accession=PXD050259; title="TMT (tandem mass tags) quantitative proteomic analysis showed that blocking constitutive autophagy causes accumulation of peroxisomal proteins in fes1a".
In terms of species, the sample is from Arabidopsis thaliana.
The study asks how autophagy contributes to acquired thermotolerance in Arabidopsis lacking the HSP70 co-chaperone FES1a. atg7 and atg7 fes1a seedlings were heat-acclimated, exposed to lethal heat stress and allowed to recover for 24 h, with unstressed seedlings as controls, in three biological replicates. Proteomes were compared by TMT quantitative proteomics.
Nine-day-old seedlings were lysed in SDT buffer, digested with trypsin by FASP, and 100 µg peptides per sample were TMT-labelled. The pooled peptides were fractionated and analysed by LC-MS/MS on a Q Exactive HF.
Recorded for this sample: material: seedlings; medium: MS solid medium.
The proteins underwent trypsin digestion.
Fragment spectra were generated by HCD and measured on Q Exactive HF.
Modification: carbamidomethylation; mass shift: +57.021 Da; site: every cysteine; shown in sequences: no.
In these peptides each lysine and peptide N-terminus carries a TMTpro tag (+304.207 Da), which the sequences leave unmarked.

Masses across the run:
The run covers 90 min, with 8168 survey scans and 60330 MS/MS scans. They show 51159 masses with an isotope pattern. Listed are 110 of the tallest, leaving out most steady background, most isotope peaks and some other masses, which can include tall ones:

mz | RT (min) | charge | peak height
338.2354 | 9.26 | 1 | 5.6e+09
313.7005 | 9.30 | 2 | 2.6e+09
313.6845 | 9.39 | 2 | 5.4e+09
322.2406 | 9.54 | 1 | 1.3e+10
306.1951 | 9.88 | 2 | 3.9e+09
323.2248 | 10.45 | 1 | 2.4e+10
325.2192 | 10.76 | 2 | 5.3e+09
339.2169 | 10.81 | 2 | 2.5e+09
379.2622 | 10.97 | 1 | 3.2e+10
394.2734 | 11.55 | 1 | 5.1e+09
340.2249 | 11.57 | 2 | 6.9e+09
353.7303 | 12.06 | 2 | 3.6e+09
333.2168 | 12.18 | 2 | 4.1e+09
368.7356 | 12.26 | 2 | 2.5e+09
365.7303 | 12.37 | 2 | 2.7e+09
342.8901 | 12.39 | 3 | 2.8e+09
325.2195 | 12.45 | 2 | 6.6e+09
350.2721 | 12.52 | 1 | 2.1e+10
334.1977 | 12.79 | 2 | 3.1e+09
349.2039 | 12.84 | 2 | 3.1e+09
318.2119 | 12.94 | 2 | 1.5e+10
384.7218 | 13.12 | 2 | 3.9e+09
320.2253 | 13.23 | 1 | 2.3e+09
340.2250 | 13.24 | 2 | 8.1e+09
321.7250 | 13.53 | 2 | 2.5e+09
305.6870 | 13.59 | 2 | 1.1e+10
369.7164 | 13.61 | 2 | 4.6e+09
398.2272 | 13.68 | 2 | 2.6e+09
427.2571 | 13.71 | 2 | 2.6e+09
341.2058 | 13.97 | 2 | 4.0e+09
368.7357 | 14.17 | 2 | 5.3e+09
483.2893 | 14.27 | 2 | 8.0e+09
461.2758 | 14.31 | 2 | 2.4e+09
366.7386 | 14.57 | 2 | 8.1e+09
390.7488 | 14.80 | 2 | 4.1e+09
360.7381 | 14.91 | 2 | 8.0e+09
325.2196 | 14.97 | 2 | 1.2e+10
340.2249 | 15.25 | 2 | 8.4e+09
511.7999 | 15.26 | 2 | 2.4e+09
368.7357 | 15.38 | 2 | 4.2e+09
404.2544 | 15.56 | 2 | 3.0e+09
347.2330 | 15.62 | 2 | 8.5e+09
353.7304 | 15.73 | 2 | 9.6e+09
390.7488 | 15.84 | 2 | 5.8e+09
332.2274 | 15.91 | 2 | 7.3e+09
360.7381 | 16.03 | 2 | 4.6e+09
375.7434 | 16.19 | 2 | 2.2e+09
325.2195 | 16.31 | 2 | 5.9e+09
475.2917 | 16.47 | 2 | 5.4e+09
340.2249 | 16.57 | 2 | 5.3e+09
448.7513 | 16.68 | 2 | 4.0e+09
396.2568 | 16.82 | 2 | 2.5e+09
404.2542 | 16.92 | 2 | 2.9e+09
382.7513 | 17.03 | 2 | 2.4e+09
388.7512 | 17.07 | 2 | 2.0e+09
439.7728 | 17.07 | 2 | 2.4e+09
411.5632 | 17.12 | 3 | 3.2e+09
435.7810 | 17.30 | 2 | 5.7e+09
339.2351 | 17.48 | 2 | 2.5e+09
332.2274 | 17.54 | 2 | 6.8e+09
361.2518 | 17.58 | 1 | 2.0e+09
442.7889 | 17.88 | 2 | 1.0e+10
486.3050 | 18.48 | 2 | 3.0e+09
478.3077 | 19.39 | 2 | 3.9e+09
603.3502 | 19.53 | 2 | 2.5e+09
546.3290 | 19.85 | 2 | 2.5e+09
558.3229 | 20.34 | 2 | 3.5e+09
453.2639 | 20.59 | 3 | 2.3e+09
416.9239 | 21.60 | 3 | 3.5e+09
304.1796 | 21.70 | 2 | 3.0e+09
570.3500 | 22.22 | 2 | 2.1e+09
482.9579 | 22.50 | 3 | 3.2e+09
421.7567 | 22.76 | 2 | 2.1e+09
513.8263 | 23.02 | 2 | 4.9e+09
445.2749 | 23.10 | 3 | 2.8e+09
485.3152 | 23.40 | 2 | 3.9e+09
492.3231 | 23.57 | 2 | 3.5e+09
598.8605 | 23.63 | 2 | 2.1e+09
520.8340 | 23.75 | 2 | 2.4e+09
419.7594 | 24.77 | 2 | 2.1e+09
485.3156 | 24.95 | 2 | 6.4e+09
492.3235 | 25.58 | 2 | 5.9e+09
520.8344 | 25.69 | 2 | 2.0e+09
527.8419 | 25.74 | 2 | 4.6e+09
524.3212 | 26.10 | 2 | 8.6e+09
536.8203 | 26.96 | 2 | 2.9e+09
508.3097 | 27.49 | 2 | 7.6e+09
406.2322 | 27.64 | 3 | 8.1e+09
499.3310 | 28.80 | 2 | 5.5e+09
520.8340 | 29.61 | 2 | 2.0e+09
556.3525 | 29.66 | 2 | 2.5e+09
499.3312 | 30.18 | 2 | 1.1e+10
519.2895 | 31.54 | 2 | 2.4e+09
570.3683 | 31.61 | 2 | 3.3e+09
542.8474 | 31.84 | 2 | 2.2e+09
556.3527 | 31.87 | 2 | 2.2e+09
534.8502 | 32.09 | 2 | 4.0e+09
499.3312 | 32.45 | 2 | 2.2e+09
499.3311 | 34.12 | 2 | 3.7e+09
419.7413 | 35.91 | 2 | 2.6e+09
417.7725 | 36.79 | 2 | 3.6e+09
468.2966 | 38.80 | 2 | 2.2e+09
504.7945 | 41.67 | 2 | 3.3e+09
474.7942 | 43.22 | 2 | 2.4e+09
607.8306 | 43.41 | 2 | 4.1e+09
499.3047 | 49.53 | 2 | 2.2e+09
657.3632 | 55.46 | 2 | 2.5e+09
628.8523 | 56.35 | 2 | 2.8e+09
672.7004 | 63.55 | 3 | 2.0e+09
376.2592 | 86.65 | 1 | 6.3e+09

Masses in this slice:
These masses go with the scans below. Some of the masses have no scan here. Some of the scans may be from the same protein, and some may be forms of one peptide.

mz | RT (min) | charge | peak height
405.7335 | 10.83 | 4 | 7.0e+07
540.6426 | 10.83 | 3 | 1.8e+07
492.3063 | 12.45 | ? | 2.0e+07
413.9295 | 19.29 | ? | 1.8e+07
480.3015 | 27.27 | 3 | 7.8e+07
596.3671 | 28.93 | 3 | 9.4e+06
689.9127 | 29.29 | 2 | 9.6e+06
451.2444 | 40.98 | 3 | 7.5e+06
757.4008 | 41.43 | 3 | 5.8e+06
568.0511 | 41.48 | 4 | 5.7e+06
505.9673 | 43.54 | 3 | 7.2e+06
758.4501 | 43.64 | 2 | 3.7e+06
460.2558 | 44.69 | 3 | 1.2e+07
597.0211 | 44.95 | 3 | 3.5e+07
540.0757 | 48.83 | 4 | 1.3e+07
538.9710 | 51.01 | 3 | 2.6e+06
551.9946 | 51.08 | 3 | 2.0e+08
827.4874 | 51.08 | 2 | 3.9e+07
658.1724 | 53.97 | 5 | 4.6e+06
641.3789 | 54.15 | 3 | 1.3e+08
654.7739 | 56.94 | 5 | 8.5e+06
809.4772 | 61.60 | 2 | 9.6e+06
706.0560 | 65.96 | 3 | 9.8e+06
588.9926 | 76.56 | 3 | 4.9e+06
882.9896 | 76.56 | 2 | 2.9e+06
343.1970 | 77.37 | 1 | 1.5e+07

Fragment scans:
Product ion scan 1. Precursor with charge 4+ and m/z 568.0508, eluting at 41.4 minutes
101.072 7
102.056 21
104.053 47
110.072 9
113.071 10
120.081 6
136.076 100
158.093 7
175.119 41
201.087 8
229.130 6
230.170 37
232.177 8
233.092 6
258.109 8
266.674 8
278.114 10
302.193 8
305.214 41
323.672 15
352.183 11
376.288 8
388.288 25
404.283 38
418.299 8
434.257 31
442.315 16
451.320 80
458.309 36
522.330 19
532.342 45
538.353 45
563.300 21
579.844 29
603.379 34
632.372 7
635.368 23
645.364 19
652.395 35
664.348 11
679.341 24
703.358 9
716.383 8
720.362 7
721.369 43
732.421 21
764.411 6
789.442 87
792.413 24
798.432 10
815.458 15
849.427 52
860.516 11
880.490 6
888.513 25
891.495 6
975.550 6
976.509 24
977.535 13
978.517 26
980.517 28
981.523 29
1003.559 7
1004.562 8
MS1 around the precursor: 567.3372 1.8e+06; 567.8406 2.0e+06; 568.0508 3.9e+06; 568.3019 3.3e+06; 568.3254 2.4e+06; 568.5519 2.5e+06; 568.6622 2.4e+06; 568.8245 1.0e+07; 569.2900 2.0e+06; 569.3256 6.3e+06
Assignment: EETGAGMMDCKK (prob. 0.99)
Protein: Polyprotein of EF-Ts, chloroplastic (PETs, Q9SZD6)
Fragment assignments: 102.056 is immonium E, 104.053 is immonium M, 305.214 is cleaved tag, 434.257 is b1, 442.315 is y2^2, 451.320 is y1, 522.330 is y3^2, 563.300 is b2, 579.844 is y4^2, 645.364 is y5^2, 664.348 is b3, 703.358 is b4-H2O, 721.369 is b4, 764.411 is a5, 792.413 is b5, 849.427 is b6
Further peaks fit a co-eluting peptide: VQAEGVYNSK (3+), giving 532.342 is b2, 538.353 is y2, 603.379 is b3, 652.395 is y3, 732.421 is b4, 789.442 is b5, 815.458 is y4, 888.513 is b6

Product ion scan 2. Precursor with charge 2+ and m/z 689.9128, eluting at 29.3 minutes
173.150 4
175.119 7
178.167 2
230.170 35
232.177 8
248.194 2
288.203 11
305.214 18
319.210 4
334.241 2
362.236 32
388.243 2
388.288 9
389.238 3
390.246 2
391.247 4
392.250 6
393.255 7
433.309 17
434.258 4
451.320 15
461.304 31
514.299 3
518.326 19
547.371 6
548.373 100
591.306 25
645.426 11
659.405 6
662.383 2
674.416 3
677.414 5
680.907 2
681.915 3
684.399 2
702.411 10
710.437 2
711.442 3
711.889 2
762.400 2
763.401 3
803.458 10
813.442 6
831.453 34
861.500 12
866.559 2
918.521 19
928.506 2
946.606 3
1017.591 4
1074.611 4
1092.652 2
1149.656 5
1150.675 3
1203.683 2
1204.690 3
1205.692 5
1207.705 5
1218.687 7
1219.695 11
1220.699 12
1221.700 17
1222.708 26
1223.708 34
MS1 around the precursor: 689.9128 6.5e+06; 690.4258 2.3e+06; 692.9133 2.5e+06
Assignment: GVGPSEPK (prob. 0.99)
Protein: Outer membrane OMP85 family protein (F9F8.12, Q9SRL6)
Fragment assignments: 305.214 is cleaved tag, 334.241 is a1, 362.236 is b1, 433.309 is a2, 451.320 is y1, 461.304 is b2, 518.326 is b3, 548.373 is y2, 659.405 is y3-H2O, 674.416 is a5, 677.414 is y3, 680.907 is prec-H2O^2, 684.399 is b5-H2O, 702.411 is b5, 803.458 is a6, 813.442 is b6-H2O, 831.453 is b6, 861.500 is y5, 918.521 is y6, 928.506 is b7, 1017.591 is y7

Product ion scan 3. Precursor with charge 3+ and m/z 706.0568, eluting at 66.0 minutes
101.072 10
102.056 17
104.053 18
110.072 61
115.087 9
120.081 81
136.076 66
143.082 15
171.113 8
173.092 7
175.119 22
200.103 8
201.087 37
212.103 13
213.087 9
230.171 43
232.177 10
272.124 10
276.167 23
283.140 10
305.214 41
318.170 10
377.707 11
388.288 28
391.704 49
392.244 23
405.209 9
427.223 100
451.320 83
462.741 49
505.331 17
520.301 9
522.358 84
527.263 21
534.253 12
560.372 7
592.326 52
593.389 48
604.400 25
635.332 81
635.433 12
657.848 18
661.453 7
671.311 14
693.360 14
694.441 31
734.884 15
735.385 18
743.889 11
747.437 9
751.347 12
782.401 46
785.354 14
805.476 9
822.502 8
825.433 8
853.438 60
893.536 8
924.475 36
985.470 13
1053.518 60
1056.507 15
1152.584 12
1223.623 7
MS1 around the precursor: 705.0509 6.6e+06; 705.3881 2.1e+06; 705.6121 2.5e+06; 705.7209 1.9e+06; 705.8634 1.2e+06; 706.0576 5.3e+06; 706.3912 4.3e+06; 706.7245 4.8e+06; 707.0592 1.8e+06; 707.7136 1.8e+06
Assignment: SQDFAAEVAAQTAAK (prob. 0.99)
Protein: Polyprotein of EF-Ts, chloroplastic (PETs, Q9SZD6)
Fragment assignments: 101.072 is immonium Q, 102.056 is immonium E, 115.087 is int(AA-CO), 120.081 is immonium F, 143.082 is int(AA), 171.113 is int(VA), 173.092 is int(TA), 200.103 is int(AQ), 201.087 is int(AE), 272.124 is int(AAE), 305.214 is cleaved tag, 392.244 is b1, 451.320 is y1, 505.331 is y2-NH3, 520.301 is b2, 522.358 is y2, 593.389 is y3, 635.332 is b3, 694.441 is y4, 782.401 is b4, 805.476 is y5-NH3, 822.502 is y5, 853.438 is b5, 893.536 is y6, 924.475 is b6, 1053.518 is b7, 1152.584 is b8, 1223.623 is b9

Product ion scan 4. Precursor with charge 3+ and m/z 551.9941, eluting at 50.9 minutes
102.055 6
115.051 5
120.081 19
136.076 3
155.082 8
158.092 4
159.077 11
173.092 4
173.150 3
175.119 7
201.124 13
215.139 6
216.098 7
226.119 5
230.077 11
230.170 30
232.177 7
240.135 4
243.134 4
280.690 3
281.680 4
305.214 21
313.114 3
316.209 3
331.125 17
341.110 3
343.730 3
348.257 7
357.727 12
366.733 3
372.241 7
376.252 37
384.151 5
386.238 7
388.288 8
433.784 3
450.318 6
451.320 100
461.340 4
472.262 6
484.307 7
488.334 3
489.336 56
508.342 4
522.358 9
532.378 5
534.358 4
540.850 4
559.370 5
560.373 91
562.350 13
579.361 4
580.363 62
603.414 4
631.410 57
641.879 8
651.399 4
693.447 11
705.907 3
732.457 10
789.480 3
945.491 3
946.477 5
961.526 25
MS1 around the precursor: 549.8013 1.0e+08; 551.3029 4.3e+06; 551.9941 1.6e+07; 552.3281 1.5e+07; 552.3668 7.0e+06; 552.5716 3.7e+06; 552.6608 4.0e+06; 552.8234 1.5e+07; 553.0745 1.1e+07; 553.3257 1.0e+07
Assignment: ALAATGGDLEK (prob. 0.99)
Protein: Polyprotein of EF-Ts, chloroplastic (PETs, Q9SZD6)
Fragment assignments: 102.055 is immonium E, 115.051 is int(GG), 155.082 is int(AT-H2O), 159.077 is int(TG), 173.092 is int(AT), 215.139 is int(LE-CO), 216.098 is int(TGG), 230.077 is int(GGD), 243.134 is int(LE), 281.680 is y2-H2O^2, 305.214 is cleaved tag, 331.125 is int(TGGD), 348.257 is a1, 376.252 is b1, 451.320 is y1, 461.340 is a2, 489.336 is b2, 532.378 is a3, 560.373 is b3, 562.350 is y2-H2O, 580.363 is y2, 603.414 is a4, 631.410 is b4, 693.447 is y3, 732.457 is b5, 789.480 is b6, 961.526 is b8

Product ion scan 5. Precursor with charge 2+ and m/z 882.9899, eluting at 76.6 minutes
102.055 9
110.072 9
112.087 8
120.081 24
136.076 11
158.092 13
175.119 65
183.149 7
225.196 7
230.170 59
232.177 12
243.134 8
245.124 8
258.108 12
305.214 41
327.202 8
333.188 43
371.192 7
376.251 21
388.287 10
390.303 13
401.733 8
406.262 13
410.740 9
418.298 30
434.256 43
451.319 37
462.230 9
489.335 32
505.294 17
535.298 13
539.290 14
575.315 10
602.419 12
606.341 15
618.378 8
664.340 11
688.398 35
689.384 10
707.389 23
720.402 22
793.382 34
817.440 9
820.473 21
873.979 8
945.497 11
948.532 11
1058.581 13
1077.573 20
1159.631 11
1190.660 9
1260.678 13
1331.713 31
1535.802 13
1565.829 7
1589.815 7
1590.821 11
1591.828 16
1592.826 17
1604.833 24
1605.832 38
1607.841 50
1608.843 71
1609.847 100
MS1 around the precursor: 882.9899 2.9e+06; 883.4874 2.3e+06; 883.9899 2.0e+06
Assignment: EATTLQELLEASR (prob. 0.99)
Protein: Outer membrane OMP85 family protein (F9F8.12, Q9SRL6)
Fragment assignments: 102.055 is immonium E, 112.087 is immonium R-NH3, 158.092 is y1-NH3, 175.119 is y1, 245.124 is y2-NH3, 305.214 is cleaved tag, 333.188 is y3, 371.192 is int(LQE), 406.262 is a1, 434.256 is b1, 462.230 is y4, 505.294 is b2, 575.315 is y5, 606.341 is b3, 688.398 is y6, 689.384 is b4-H2O, 707.389 is b4, 817.440 is y7, 820.473 is b5, 873.979 is prec-H2O^2, 945.497 is y8, 948.532 is b6, 1058.581 is y9, 1077.573 is b7, 1159.631 is y10, 1190.660 is b8, 1260.678 is y11, 1331.713 is y12

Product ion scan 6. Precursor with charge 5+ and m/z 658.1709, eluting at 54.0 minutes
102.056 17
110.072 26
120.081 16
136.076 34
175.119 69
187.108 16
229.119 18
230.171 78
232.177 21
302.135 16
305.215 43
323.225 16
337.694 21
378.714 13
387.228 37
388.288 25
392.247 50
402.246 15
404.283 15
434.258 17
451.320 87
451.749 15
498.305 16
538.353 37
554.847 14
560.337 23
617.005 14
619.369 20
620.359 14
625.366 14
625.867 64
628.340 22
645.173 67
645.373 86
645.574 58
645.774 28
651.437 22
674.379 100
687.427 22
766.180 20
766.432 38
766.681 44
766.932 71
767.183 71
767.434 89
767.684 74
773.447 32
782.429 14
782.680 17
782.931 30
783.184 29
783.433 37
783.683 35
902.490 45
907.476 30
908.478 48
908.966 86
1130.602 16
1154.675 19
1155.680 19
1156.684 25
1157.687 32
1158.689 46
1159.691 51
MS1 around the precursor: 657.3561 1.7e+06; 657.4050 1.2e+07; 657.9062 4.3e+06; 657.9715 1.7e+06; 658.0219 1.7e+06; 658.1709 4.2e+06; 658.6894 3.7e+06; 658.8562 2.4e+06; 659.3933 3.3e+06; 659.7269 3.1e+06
Assignment: EKEIEM(+15.99)QREDLLSKPENIR with an M+1 precursor (prob. 0.80) or EKEIEM(+15.99)Q(+0.98)REDLLSKPENIR (prob. 0.05)
The 1 Da shift has two readings: isotope or deamidation.
Protein: Polyprotein of EF-Ts, chloroplastic (PETs, Q9SZD6)
Fragment assignments for the leading candidate: 102.056 is immonium E, 175.119 is y1, 305.215 is cleaved tag, 402.246 is y3, 434.258 is b1, 498.305 is b3^2, 554.847 is b4^2, 619.369 is b5^2, 628.340 is y5, 645.173 is prec-CH4SO^5, 645.373 is prec-CH4SO^5 isotope, 645.574 is prec-CH4SO^5 2nd isotope, 645.774 is prec-CH4SO^5 3rd isotope, 687.427 is y9^2

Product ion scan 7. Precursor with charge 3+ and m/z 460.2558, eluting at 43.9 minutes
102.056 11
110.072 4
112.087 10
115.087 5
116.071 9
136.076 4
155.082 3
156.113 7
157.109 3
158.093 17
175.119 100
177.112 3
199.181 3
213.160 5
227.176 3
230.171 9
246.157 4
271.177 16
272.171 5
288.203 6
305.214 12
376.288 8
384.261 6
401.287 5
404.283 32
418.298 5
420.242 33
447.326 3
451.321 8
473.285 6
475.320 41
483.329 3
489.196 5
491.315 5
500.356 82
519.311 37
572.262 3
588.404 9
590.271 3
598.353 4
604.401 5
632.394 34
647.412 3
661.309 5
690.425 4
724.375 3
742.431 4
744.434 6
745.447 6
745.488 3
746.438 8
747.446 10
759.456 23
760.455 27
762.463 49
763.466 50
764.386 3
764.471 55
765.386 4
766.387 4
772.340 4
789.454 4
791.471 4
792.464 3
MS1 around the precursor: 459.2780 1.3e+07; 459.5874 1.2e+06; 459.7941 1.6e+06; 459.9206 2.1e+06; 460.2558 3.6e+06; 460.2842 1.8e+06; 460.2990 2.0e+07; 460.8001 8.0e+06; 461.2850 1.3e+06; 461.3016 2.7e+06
Assignment: unassigned

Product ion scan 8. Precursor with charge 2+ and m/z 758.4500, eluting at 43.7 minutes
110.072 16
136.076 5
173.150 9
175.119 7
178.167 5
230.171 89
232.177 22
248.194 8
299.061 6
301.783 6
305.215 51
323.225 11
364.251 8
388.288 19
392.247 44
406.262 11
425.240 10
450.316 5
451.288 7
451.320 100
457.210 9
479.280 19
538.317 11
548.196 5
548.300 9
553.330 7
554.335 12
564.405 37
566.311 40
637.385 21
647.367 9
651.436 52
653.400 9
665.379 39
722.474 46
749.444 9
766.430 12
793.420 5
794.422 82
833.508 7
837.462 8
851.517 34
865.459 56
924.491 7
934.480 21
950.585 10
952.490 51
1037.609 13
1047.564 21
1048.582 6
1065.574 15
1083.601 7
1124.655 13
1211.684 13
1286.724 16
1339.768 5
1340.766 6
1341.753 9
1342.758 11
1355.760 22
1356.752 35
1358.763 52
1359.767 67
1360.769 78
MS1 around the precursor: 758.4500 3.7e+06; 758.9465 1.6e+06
Assignment: SSSVEASLK (prob. 0.99)
Protein: Outer membrane OMP85 family protein (F9F8.12, Q9SRL6)
Fragment assignments: 305.215 is cleaved tag, 364.251 is a1, 392.247 is b1, 451.288 is a2, 451.320 is y1, 479.280 is b2, 538.317 is a3, 548.300 is b3-H2O, 564.405 is y2, 566.311 is b3, 637.385 is a4, 647.367 is b4-H2O, 651.436 is y3, 665.379 is b4, 722.474 is y4, 749.444 is prec-H2O^2, 766.430 is a5, 794.422 is b5, 833.508 is y5-H2O, 837.462 is a6, 851.517 is y5, 865.459 is b6, 924.491 is a7, 934.480 is b7-H2O, 950.585 is y6, 952.490 is b7, 1037.609 is y7, 1047.564 is b8-H2O, 1065.574 is b8, 1124.655 is y8

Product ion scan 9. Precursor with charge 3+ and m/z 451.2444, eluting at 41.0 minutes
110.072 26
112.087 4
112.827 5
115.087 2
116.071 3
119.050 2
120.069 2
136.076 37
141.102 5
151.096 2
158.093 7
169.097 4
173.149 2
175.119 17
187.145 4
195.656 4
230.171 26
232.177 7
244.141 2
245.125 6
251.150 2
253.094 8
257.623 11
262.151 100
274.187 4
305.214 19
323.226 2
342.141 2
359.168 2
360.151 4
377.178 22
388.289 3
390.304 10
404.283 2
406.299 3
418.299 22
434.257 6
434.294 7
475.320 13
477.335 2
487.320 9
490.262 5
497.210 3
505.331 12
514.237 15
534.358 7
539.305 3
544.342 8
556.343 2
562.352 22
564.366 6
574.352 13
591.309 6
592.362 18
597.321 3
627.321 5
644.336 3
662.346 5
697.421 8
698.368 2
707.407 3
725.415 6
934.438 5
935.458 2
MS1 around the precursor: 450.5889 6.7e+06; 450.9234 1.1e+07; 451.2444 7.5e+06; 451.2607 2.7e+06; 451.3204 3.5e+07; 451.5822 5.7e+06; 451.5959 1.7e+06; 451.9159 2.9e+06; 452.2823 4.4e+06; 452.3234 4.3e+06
Assignment: IGSYIHDSR (prob. 0.90)
Protein: Polyprotein of EF-Ts, chloroplastic (PETs, Q9SZD6)
Fragment assignments: 110.072 is immonium H, 112.087 is immonium R-NH3, 136.076 is immonium Y, 158.093 is y1-NH3, 175.119 is y1, 244.141 is y2-H2O, 245.125 is y2-NH3, 251.150 is int(IH), 253.094 is int(HD), 257.623 is y4^2, 262.151 is y2, 305.214 is cleaved tag, 359.168 is y3-H2O, 360.151 is y3-NH3, 377.178 is y3, 390.304 is a1, 418.299 is b1, 475.320 is b2, 497.210 is y4-NH3, 514.237 is y4, 534.358 is a3, 544.342 is b3-H2O, 562.352 is b3, 627.321 is y5, 697.421 is a4, 707.407 is b4-H2O, 725.415 is b4, 934.438 is y8

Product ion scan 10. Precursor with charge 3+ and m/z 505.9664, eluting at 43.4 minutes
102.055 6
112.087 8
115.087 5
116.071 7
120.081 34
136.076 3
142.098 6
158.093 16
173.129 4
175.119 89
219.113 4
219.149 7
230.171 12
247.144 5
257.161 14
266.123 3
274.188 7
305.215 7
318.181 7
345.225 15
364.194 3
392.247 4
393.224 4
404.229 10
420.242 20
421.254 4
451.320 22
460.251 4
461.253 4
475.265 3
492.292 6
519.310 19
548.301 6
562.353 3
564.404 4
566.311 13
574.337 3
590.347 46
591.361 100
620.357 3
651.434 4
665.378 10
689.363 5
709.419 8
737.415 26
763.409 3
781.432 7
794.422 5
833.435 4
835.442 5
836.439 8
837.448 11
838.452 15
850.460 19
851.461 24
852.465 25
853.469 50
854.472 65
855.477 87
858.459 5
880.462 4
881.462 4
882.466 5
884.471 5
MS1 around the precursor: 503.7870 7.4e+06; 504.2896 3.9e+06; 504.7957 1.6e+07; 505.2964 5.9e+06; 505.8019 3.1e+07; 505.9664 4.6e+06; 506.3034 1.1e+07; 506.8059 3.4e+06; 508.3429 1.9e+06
The same neutral mass as scan 8, in a different charge state and at about the same time. The peaks in common include that scan's b1, b3, b4, b5, y1, y2 and y3.
Assignment: SSSVEASLK (prob. 0.90)
Protein: Outer membrane OMP85 family protein (F9F8.12, Q9SRL6)
Fragment assignments: 102.055 is immonium E, 305.215 is cleaved tag, 392.247 is b1, 451.320 is y1, 519.310 is y7^2, 548.301 is b3-H2O, 564.404 is y2, 566.311 is b3, 651.434 is y3, 665.378 is b4, 794.422 is b5

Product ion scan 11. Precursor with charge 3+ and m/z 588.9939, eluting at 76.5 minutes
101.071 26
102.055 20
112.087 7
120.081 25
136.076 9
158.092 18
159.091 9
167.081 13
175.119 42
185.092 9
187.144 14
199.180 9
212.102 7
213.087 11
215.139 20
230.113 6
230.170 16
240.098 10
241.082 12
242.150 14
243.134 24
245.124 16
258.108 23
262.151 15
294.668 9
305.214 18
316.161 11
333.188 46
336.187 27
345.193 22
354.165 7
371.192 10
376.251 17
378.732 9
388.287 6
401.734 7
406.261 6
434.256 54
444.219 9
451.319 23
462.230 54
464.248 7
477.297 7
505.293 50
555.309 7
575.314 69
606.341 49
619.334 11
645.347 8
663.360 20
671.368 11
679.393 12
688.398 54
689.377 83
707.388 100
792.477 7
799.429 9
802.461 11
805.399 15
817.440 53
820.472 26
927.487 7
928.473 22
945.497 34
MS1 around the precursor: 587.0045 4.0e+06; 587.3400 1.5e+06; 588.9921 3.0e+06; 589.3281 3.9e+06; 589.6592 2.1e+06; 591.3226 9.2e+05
The same neutral mass as scan 5, in a different charge state and at about the same time. The peaks in common include that scan's b5, y1, y3, y4, y5, y6, y7 and y8.
Assignment: EATTLQELLEASR (prob. 0.99)
Protein: Outer membrane OMP85 family protein (F9F8.12, Q9SRL6)
Fragment assignments: 101.071 is immonium Q, 102.055 is immonium E, 112.087 is immonium R-NH3, 158.092 is y1-NH3, 175.119 is y1, 187.144 is int(TL-CO), 215.139 is int(TL), 230.113 is int(QE-CO), 240.098 is int(QE-H2O), 242.150 is int(LQ), 243.134 is int(EL), 245.124 is y2-NH3, 258.108 is int(QE), 262.151 is y2, 305.214 is cleaved tag, 316.161 is y3-NH3, 333.188 is y3, 336.187 is y6-NH3^2, 371.192 is int(LQE), 406.261 is a1, 434.256 is b1, 444.219 is y4-H2O, 462.230 is y4, 464.248 is y8-H2O^2, 477.297 is a2, 505.293 is b2, 575.314 is y5, 606.341 is b3, 671.368 is y6-NH3, 679.393 is a4, 688.398 is y6, 689.377 is b4-H2O, 707.388 is b4, 792.477 is a5, 799.429 is y7-H2O, 802.461 is b5-H2O, 817.440 is y7, 820.472 is b5, 927.487 is y8-H2O, 928.473 is y8-NH3, 945.497 is y8

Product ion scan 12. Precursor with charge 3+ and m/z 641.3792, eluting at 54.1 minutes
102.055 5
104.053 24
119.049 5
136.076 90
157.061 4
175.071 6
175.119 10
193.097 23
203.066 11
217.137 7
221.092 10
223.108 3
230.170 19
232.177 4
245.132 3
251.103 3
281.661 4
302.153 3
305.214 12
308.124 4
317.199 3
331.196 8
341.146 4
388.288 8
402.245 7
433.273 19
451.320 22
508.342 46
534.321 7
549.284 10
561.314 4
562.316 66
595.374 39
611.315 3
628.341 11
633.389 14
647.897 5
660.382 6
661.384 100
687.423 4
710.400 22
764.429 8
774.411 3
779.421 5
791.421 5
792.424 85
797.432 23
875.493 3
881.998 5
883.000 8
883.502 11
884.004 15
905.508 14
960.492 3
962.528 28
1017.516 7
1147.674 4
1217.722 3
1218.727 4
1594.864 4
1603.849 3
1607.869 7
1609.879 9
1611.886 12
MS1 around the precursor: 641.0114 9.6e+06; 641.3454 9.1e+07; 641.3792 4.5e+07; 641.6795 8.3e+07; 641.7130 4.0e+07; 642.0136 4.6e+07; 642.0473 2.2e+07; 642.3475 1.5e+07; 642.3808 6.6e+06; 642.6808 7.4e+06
Assignment: EDLLSKPENIR (prob. 0.90)
Protein: Polyprotein of EF-Ts, chloroplastic (PETs, Q9SZD6)
Fragment assignments: 102.055 is immonium E, 175.119 is y1, 305.214 is cleaved tag, 402.245 is y3, 549.284 is b2, 611.315 is y5-NH3, 628.341 is y5, 647.897 is b6^2, 687.423 is y9^2, 1147.674 is y7
Further peaks fit a co-eluting peptide: QEVMIGYSDSGK (3+), giving 451.320 is y1, 508.342 is y2, 562.316 is b2, 595.374 is y3, 661.384 is b3, 710.400 is y4, 792.424 is b4, 797.432 is y5, 905.508 is b5, 960.492 is y6, 962.528 is b6, 1017.516 is y7

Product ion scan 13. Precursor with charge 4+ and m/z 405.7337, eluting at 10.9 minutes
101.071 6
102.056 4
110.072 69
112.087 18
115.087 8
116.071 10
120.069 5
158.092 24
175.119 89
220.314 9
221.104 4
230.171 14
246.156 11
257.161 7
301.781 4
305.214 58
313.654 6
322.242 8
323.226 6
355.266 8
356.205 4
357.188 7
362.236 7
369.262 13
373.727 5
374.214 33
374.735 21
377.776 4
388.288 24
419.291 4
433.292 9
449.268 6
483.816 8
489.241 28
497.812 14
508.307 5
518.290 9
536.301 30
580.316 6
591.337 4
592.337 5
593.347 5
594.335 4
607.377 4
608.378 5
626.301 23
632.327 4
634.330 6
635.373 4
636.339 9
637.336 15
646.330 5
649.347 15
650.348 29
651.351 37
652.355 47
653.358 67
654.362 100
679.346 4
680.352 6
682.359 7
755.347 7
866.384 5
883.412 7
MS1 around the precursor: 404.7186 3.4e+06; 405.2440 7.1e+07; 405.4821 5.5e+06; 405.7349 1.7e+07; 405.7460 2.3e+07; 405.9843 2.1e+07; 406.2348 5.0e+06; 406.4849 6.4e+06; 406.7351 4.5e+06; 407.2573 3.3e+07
Assignment: KQEHDQAR (prob. 0.99)
Protein: Outer membrane OMP85 family protein (F9F8.12, Q9SRL6)
Fragment assignments: 101.071 is immonium Q, 102.056 is immonium E, 110.072 is immonium H, 112.087 is immonium R-NH3, 158.092 is y1-NH3, 175.119 is y1, 246.156 is y2, 305.214 is cleaved tag, 313.654 is y5^2, 356.205 is y3-H2O, 357.188 is y3-NH3, 369.262 is b1^2, 374.214 is y3, 433.292 is b2^2, 489.241 is y4, 497.812 is b3^2, 626.301 is y5, 755.347 is y6

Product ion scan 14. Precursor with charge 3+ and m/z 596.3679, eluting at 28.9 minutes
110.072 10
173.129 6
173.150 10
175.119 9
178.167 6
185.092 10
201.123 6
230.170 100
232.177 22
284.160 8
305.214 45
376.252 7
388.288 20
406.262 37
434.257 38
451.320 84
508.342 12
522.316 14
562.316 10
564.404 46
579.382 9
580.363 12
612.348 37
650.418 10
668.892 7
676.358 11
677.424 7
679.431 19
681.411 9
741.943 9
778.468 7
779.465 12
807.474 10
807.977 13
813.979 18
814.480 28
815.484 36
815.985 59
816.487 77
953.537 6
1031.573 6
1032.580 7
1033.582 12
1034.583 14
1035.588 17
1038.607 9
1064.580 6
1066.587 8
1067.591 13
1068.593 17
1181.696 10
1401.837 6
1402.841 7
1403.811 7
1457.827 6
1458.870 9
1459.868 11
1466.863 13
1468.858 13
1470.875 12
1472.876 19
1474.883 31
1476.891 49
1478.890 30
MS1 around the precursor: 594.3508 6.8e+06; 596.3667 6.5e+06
Assignment: EQNKDIK (prob. 0.99)
Protein: Bifunctional L-3-cyanoalanine synthase/cysteine synthase D2 (CYSD2, Q9SXS7)
Fragment assignments: 305.214 is cleaved tag, 406.262 is a1, 434.257 is b1, 451.320 is y1, 562.316 is b2, 564.404 is y2, 612.348 is b5^2, 668.892 is b6^2, 676.358 is b3, 677.424 is y6^2, 679.431 is y3

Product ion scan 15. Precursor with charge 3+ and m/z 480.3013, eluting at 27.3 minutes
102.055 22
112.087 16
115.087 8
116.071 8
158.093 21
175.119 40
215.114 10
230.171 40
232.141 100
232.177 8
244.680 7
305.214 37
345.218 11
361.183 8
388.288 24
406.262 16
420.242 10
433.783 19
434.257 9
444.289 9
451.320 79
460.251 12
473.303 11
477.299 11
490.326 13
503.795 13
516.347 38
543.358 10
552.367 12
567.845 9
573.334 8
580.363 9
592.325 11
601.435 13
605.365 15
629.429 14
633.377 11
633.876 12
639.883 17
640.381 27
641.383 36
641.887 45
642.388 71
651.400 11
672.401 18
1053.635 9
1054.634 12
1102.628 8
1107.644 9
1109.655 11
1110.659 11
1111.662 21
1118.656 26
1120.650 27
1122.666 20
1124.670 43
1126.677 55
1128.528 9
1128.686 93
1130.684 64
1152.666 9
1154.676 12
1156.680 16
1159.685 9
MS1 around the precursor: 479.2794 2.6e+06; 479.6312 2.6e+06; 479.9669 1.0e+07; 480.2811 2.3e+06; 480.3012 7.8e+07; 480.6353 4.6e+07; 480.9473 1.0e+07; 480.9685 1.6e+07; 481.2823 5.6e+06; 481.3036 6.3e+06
Assignment: EKIVEGR (prob. 0.99)
Protein: Polyprotein of EF-Ts, chloroplastic (PETs, Q9SZD6) (or a close relative)
Fragment assignments: 102.055 is immonium E, 112.087 is immonium R-NH3, 158.093 is y1-NH3, 175.119 is y1, 215.114 is y2-NH3, 232.141 is y2, 305.214 is cleaved tag, 361.183 is y3, 406.262 is a1, 433.783 is b2^2, 434.257 is b1, 460.251 is y4, 490.326 is b3^2, 573.334 is y5

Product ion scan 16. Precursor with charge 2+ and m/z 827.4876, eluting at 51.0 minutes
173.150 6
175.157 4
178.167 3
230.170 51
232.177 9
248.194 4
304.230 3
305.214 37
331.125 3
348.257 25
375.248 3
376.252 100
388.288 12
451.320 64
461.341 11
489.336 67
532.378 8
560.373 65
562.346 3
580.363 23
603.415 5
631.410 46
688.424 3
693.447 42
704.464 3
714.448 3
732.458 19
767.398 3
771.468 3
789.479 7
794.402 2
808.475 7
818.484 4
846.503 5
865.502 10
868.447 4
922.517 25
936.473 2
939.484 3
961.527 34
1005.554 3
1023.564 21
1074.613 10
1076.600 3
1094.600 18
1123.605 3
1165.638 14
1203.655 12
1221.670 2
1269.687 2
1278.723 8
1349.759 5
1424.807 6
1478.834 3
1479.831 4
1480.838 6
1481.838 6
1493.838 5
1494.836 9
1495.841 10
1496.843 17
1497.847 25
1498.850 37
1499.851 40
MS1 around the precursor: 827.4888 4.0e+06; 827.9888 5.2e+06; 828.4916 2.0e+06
The same neutral mass as scan 4, in a different charge state and at about the same time. Recurring here: scan 4's b3, b4, b5, b6, b8, y1, y2 and y3.
Assignment: ALAATGGDLEK (prob. 0.99)
Protein: Polyprotein of EF-Ts, chloroplastic (PETs, Q9SZD6)
Fragment assignments: 305.214 is cleaved tag, 331.125 is int(TGGD), 348.257 is a1, 376.252 is b1, 451.320 is y1, 461.341 is a2, 489.336 is b2, 532.378 is a3, 560.373 is b3, 580.363 is y2, 603.415 is a4, 631.410 is b4, 693.447 is y3, 704.464 is a5, 714.448 is b5-H2O, 732.458 is b5, 771.468 is b6-H2O, 789.479 is b6, 808.475 is y4, 818.484 is prec-H2O^2, 846.503 is b7, 865.502 is y5, 922.517 is y6, 961.527 is b8, 1005.554 is y7-H2O, 1023.564 is y7, 1074.613 is b9, 1076.600 is y8-H2O, 1094.600 is y8, 1165.638 is y9, 1203.655 is b10, 1278.723 is y10

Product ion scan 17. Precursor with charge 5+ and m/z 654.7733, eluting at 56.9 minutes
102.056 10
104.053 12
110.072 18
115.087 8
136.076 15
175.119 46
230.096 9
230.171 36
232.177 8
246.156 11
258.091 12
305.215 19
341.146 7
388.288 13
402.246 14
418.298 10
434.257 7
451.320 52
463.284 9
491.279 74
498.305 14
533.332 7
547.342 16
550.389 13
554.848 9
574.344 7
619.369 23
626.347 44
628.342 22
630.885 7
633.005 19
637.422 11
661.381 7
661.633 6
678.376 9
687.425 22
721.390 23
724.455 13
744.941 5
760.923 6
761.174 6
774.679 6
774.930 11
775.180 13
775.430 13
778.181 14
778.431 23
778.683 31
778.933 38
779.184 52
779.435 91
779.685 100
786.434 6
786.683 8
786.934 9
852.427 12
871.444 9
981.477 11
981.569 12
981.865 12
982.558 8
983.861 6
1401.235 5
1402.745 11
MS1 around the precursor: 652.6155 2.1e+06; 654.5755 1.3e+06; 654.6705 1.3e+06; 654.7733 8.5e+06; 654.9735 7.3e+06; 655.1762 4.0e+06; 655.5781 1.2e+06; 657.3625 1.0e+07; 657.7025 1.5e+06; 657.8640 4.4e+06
Against scan 12, the neutral mass is about 1347.71 Da heavier. Recurring here: scan 12's y1, y3, y5 and y9^2.
Assignment: EKEIEMQREDLLSKPENIR (prob. 0.99)
Protein: Polyprotein of EF-Ts, chloroplastic (PETs, Q9SZD6)
Fragment assignments: 102.056 is immonium E, 104.053 is immonium M, 175.119 is y1, 305.215 is cleaved tag, 341.146 is int(PEN), 402.246 is y3, 434.257 is b1, 498.305 is b3^2, 554.848 is b4^2, 574.344 is y7^2, 619.369 is b5^2, 628.342 is y5, 630.885 is y8^2, 633.005 is b10^3, 678.376 is y14^3, 687.425 is y9^2, 721.390 is y15^3, 744.941 is y10^2

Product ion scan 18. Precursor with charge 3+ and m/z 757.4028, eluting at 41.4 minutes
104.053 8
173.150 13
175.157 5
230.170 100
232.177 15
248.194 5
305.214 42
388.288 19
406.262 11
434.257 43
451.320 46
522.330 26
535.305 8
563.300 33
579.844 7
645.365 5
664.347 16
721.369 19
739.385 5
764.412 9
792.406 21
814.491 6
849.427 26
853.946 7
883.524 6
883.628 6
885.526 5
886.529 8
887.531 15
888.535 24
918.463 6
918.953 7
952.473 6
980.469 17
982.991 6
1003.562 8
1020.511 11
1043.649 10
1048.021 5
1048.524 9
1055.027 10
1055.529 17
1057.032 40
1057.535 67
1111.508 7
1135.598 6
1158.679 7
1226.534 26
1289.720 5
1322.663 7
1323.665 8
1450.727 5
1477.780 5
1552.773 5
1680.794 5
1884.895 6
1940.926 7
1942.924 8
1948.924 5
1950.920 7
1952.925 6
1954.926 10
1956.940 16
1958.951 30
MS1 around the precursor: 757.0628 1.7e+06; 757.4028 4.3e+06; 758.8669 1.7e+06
Assignment: EETGAGMMDCKK with an M+1 precursor (prob. 0.99)
Protein: Polyprotein of EF-Ts, chloroplastic (PETs, Q9SZD6)
Fragment assignments: 104.053 is immonium M, 305.214 is cleaved tag, 406.262 is a1, 434.257 is b1, 451.320 is y1, 522.330 is y3^2, 535.305 is a2, 563.300 is b2, 579.844 is y4^2, 645.365 is y5^2, 664.347 is b3, 721.369 is b4, 764.412 is a5, 792.406 is b5, 849.427 is b6, 853.946 is y10^2, 883.628 is y2, 918.463 is y11^2, 952.473 is a7, 980.469 is b7, 1043.649 is y3, 1111.508 is b8, 1158.679 is y4, 1226.534 is b9, 1289.720 is y5, 1477.780 is y7

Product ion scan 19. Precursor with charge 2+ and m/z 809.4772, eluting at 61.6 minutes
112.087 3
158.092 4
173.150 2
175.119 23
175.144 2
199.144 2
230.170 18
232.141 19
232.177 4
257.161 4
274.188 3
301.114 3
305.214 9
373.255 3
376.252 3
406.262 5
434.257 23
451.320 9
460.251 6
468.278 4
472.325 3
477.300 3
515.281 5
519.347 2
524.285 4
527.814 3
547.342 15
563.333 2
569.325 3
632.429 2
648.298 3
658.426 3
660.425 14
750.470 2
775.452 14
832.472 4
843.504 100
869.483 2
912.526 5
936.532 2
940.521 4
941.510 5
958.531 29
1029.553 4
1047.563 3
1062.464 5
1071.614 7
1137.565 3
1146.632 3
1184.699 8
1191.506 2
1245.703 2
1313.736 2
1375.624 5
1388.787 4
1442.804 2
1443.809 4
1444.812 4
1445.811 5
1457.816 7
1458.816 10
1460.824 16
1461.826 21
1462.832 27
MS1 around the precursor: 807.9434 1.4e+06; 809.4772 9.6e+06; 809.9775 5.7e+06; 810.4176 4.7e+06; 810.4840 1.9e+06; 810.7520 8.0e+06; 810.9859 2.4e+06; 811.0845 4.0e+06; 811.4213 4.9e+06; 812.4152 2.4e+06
Assignment: YTLGEGLEK (prob. 0.75) or ELLSSSPAQLLR (prob. 0.05)
Different peptides fit this precursor.
Protein: Polyprotein of EF-Ts, chloroplastic (PETs, Q9SZD6), if the peptide is right
Fragment assignments for the leading candidate: 305.214 is cleaved tag, 451.320 is y1, 460.251 is y6-NH3^2, 468.278 is b1, 563.333 is y2-NH3, 569.325 is b2, 750.470 is y4, 936.532 is y6

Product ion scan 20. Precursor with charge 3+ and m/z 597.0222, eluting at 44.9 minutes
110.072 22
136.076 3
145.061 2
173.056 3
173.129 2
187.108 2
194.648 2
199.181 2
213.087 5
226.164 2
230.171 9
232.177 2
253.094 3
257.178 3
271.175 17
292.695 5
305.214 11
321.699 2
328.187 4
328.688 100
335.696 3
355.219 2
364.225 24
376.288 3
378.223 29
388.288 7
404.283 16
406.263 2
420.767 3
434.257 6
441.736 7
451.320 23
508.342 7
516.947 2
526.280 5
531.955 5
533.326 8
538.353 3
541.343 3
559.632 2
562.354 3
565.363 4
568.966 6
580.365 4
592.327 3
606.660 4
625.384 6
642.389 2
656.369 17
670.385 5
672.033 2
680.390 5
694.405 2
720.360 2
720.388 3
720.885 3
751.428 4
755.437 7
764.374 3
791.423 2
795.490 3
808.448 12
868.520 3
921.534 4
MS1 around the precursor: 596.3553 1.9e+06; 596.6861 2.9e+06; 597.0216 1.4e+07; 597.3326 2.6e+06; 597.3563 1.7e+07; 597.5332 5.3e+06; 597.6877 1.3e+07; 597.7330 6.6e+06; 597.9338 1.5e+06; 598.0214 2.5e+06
Assignment: VHDVIIGGNEK (prob. 0.99)
Protein: Outer membrane OMP85 family protein (F9F8.12, Q9SRL6)
Fragment assignments: 110.072 is immonium H, 226.164 is y1^2, 253.094 is int(HD), 271.175 is b2^2, 305.214 is cleaved tag, 328.187 is int(DVI), 328.688 is b3^2, 376.288 is a1, 378.223 is b4^2, 404.283 is b1, 451.320 is y1, 541.343 is b2, 562.354 is y2-H2O, 580.365 is y2, 656.369 is b3, 694.405 is y3, 751.428 is y4, 755.437 is b4, 791.423 is y5-NH3, 808.448 is y5, 868.520 is b5, 921.534 is y6

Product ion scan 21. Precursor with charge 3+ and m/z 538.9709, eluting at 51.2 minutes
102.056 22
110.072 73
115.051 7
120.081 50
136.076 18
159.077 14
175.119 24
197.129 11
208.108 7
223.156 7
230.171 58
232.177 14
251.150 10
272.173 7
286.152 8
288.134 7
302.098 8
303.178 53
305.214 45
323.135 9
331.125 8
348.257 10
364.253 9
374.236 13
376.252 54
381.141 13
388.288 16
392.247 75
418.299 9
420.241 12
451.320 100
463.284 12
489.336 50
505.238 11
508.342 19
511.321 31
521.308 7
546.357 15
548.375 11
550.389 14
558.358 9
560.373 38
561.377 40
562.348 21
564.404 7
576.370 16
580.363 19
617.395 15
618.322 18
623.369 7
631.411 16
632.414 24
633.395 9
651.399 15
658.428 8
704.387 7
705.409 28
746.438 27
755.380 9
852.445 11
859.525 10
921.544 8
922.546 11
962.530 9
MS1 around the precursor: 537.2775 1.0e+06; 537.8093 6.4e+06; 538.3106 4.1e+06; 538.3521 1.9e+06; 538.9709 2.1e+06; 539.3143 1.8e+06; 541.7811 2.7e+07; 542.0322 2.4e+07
Assignment: ALGAELHLSDQR with an M+1 precursor (prob. 0.99)
Protein: Bifunctional L-3-cyanoalanine synthase/cysteine synthase D2 (CYSD2, Q9SXS7)
Fragment assignments: 102.056 is immonium E, 110.072 is immonium H, 175.119 is y1, 286.152 is y2-NH3, 303.178 is y2, 305.214 is cleaved tag, 331.125 is int(SDQ), 348.257 is a1, 376.252 is b1, 489.336 is b2, 505.238 is y4, 546.357 is b3, 617.395 is b4, 618.322 is y5, 746.438 is b5, 755.380 is y6, 859.525 is b6

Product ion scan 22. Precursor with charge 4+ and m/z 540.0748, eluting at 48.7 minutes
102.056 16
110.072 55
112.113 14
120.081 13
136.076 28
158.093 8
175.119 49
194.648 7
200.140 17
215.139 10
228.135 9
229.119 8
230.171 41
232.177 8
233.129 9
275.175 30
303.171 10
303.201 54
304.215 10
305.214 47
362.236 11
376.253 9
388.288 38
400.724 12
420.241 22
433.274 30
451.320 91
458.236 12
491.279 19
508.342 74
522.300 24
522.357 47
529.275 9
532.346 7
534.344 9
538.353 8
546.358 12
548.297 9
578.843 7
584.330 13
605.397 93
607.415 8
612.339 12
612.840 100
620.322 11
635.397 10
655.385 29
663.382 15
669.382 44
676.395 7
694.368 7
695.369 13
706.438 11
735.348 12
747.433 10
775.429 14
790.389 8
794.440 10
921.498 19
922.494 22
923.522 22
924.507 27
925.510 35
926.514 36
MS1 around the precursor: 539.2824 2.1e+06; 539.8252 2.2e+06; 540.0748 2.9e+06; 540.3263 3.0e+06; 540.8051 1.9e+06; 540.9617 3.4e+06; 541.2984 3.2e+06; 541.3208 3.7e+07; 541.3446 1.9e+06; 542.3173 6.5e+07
Assignment: DAEDKGLITPGK with an M+1 precursor (prob. 0.99)
Protein: Bifunctional L-3-cyanoalanine synthase/cysteine synthase D2 (CYSD2, Q9SXS7) (or a close relative)
Fragment assignments: 102.056 is immonium E, 303.201 is y3^2, 305.214 is cleaved tag, 420.241 is b1, 451.320 is y1, 491.279 is b2, 508.342 is y2, 584.330 is b5^2, 605.397 is y3, 612.840 is b6^2, 620.322 is b3, 669.382 is b7^2, 706.438 is y4, 735.348 is b4

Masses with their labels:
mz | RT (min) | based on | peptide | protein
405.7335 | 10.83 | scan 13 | KQEHDQAR | F9F8.12
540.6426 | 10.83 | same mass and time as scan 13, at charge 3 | KQEHDQAR | F9F8.12
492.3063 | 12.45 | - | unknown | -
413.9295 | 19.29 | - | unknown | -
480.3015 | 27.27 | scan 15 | EKIVEGR | PETs (or a close relative)
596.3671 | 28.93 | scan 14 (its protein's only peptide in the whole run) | EQNKDIK | CYSD2 (rests on one peptide)
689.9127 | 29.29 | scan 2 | GVGPSEPK | F9F8.12
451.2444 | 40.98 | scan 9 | IGSYIHDSR | PETs
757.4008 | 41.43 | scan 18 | EETGAGMMDCKK with an M+1 precursor | PETs
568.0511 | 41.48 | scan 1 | EETGAGMMDCKK | PETs
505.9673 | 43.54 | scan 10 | SSSVEASLK | F9F8.12
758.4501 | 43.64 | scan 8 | SSSVEASLK | F9F8.12
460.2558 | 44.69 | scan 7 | unknown | -
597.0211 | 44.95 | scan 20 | VHDVIIGGNEK | F9F8.12
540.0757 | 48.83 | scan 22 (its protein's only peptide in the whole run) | DAEDKGLITPGK with an M+1 precursor | CYSD2 (or a close relative) (rests on one peptide)
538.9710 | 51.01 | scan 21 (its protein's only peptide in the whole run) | ALGAELHLSDQR with an M+1 precursor | CYSD2 (rests on one peptide)
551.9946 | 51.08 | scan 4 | ALAATGGDLEK | PETs
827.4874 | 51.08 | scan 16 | ALAATGGDLEK | PETs
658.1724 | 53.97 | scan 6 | EKEIEM(+15.99)QREDLLSKPENIR with an M+1 precursor (uncertain) | PETs
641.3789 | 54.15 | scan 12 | EDLLSKPENIR | PETs
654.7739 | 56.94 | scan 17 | EKEIEMQREDLLSKPENIR | PETs
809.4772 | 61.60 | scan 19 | YTLGEGLEK (uncertain) | PETs, if the peptide is right
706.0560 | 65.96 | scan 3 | SQDFAAEVAAQTAAK | PETs
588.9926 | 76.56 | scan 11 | EATTLQELLEASR | F9F8.12
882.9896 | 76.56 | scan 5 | EATTLQELLEASR | F9F8.12
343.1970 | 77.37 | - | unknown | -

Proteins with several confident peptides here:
- Scans 1, 3, 4, 6, 9, 12, 15, 16, 17 and 18: 7 peptides of Polyprotein of EF-Ts, chloroplastic (PETs, Q9SZD6). These scans cover residues 719-733, 767-789, 815-823 and 876-901 of its 953 residues. 1 of the peptides could also come from a close relative. Scan 19 may belong here too.
- Scans 2, 5, 8, 10, 11, 13 and 20: 5 peptides of Outer membrane OMP85 family protein (F9F8.12, Q9SRL6). These scans cover residues 79-89, 104-116, 173-181, 401-408 and 502-509 of its 520 residues.
- Scans 14, 21 and 22: 3 peptides of Bifunctional L-3-cyanoalanine synthase/cysteine synthase D2 (CYSD2, Q9SXS7). These scans cover residues 58-69, 113-124 and 197-203 of its 323 residues. 1 of the peptides could also come from a close relative.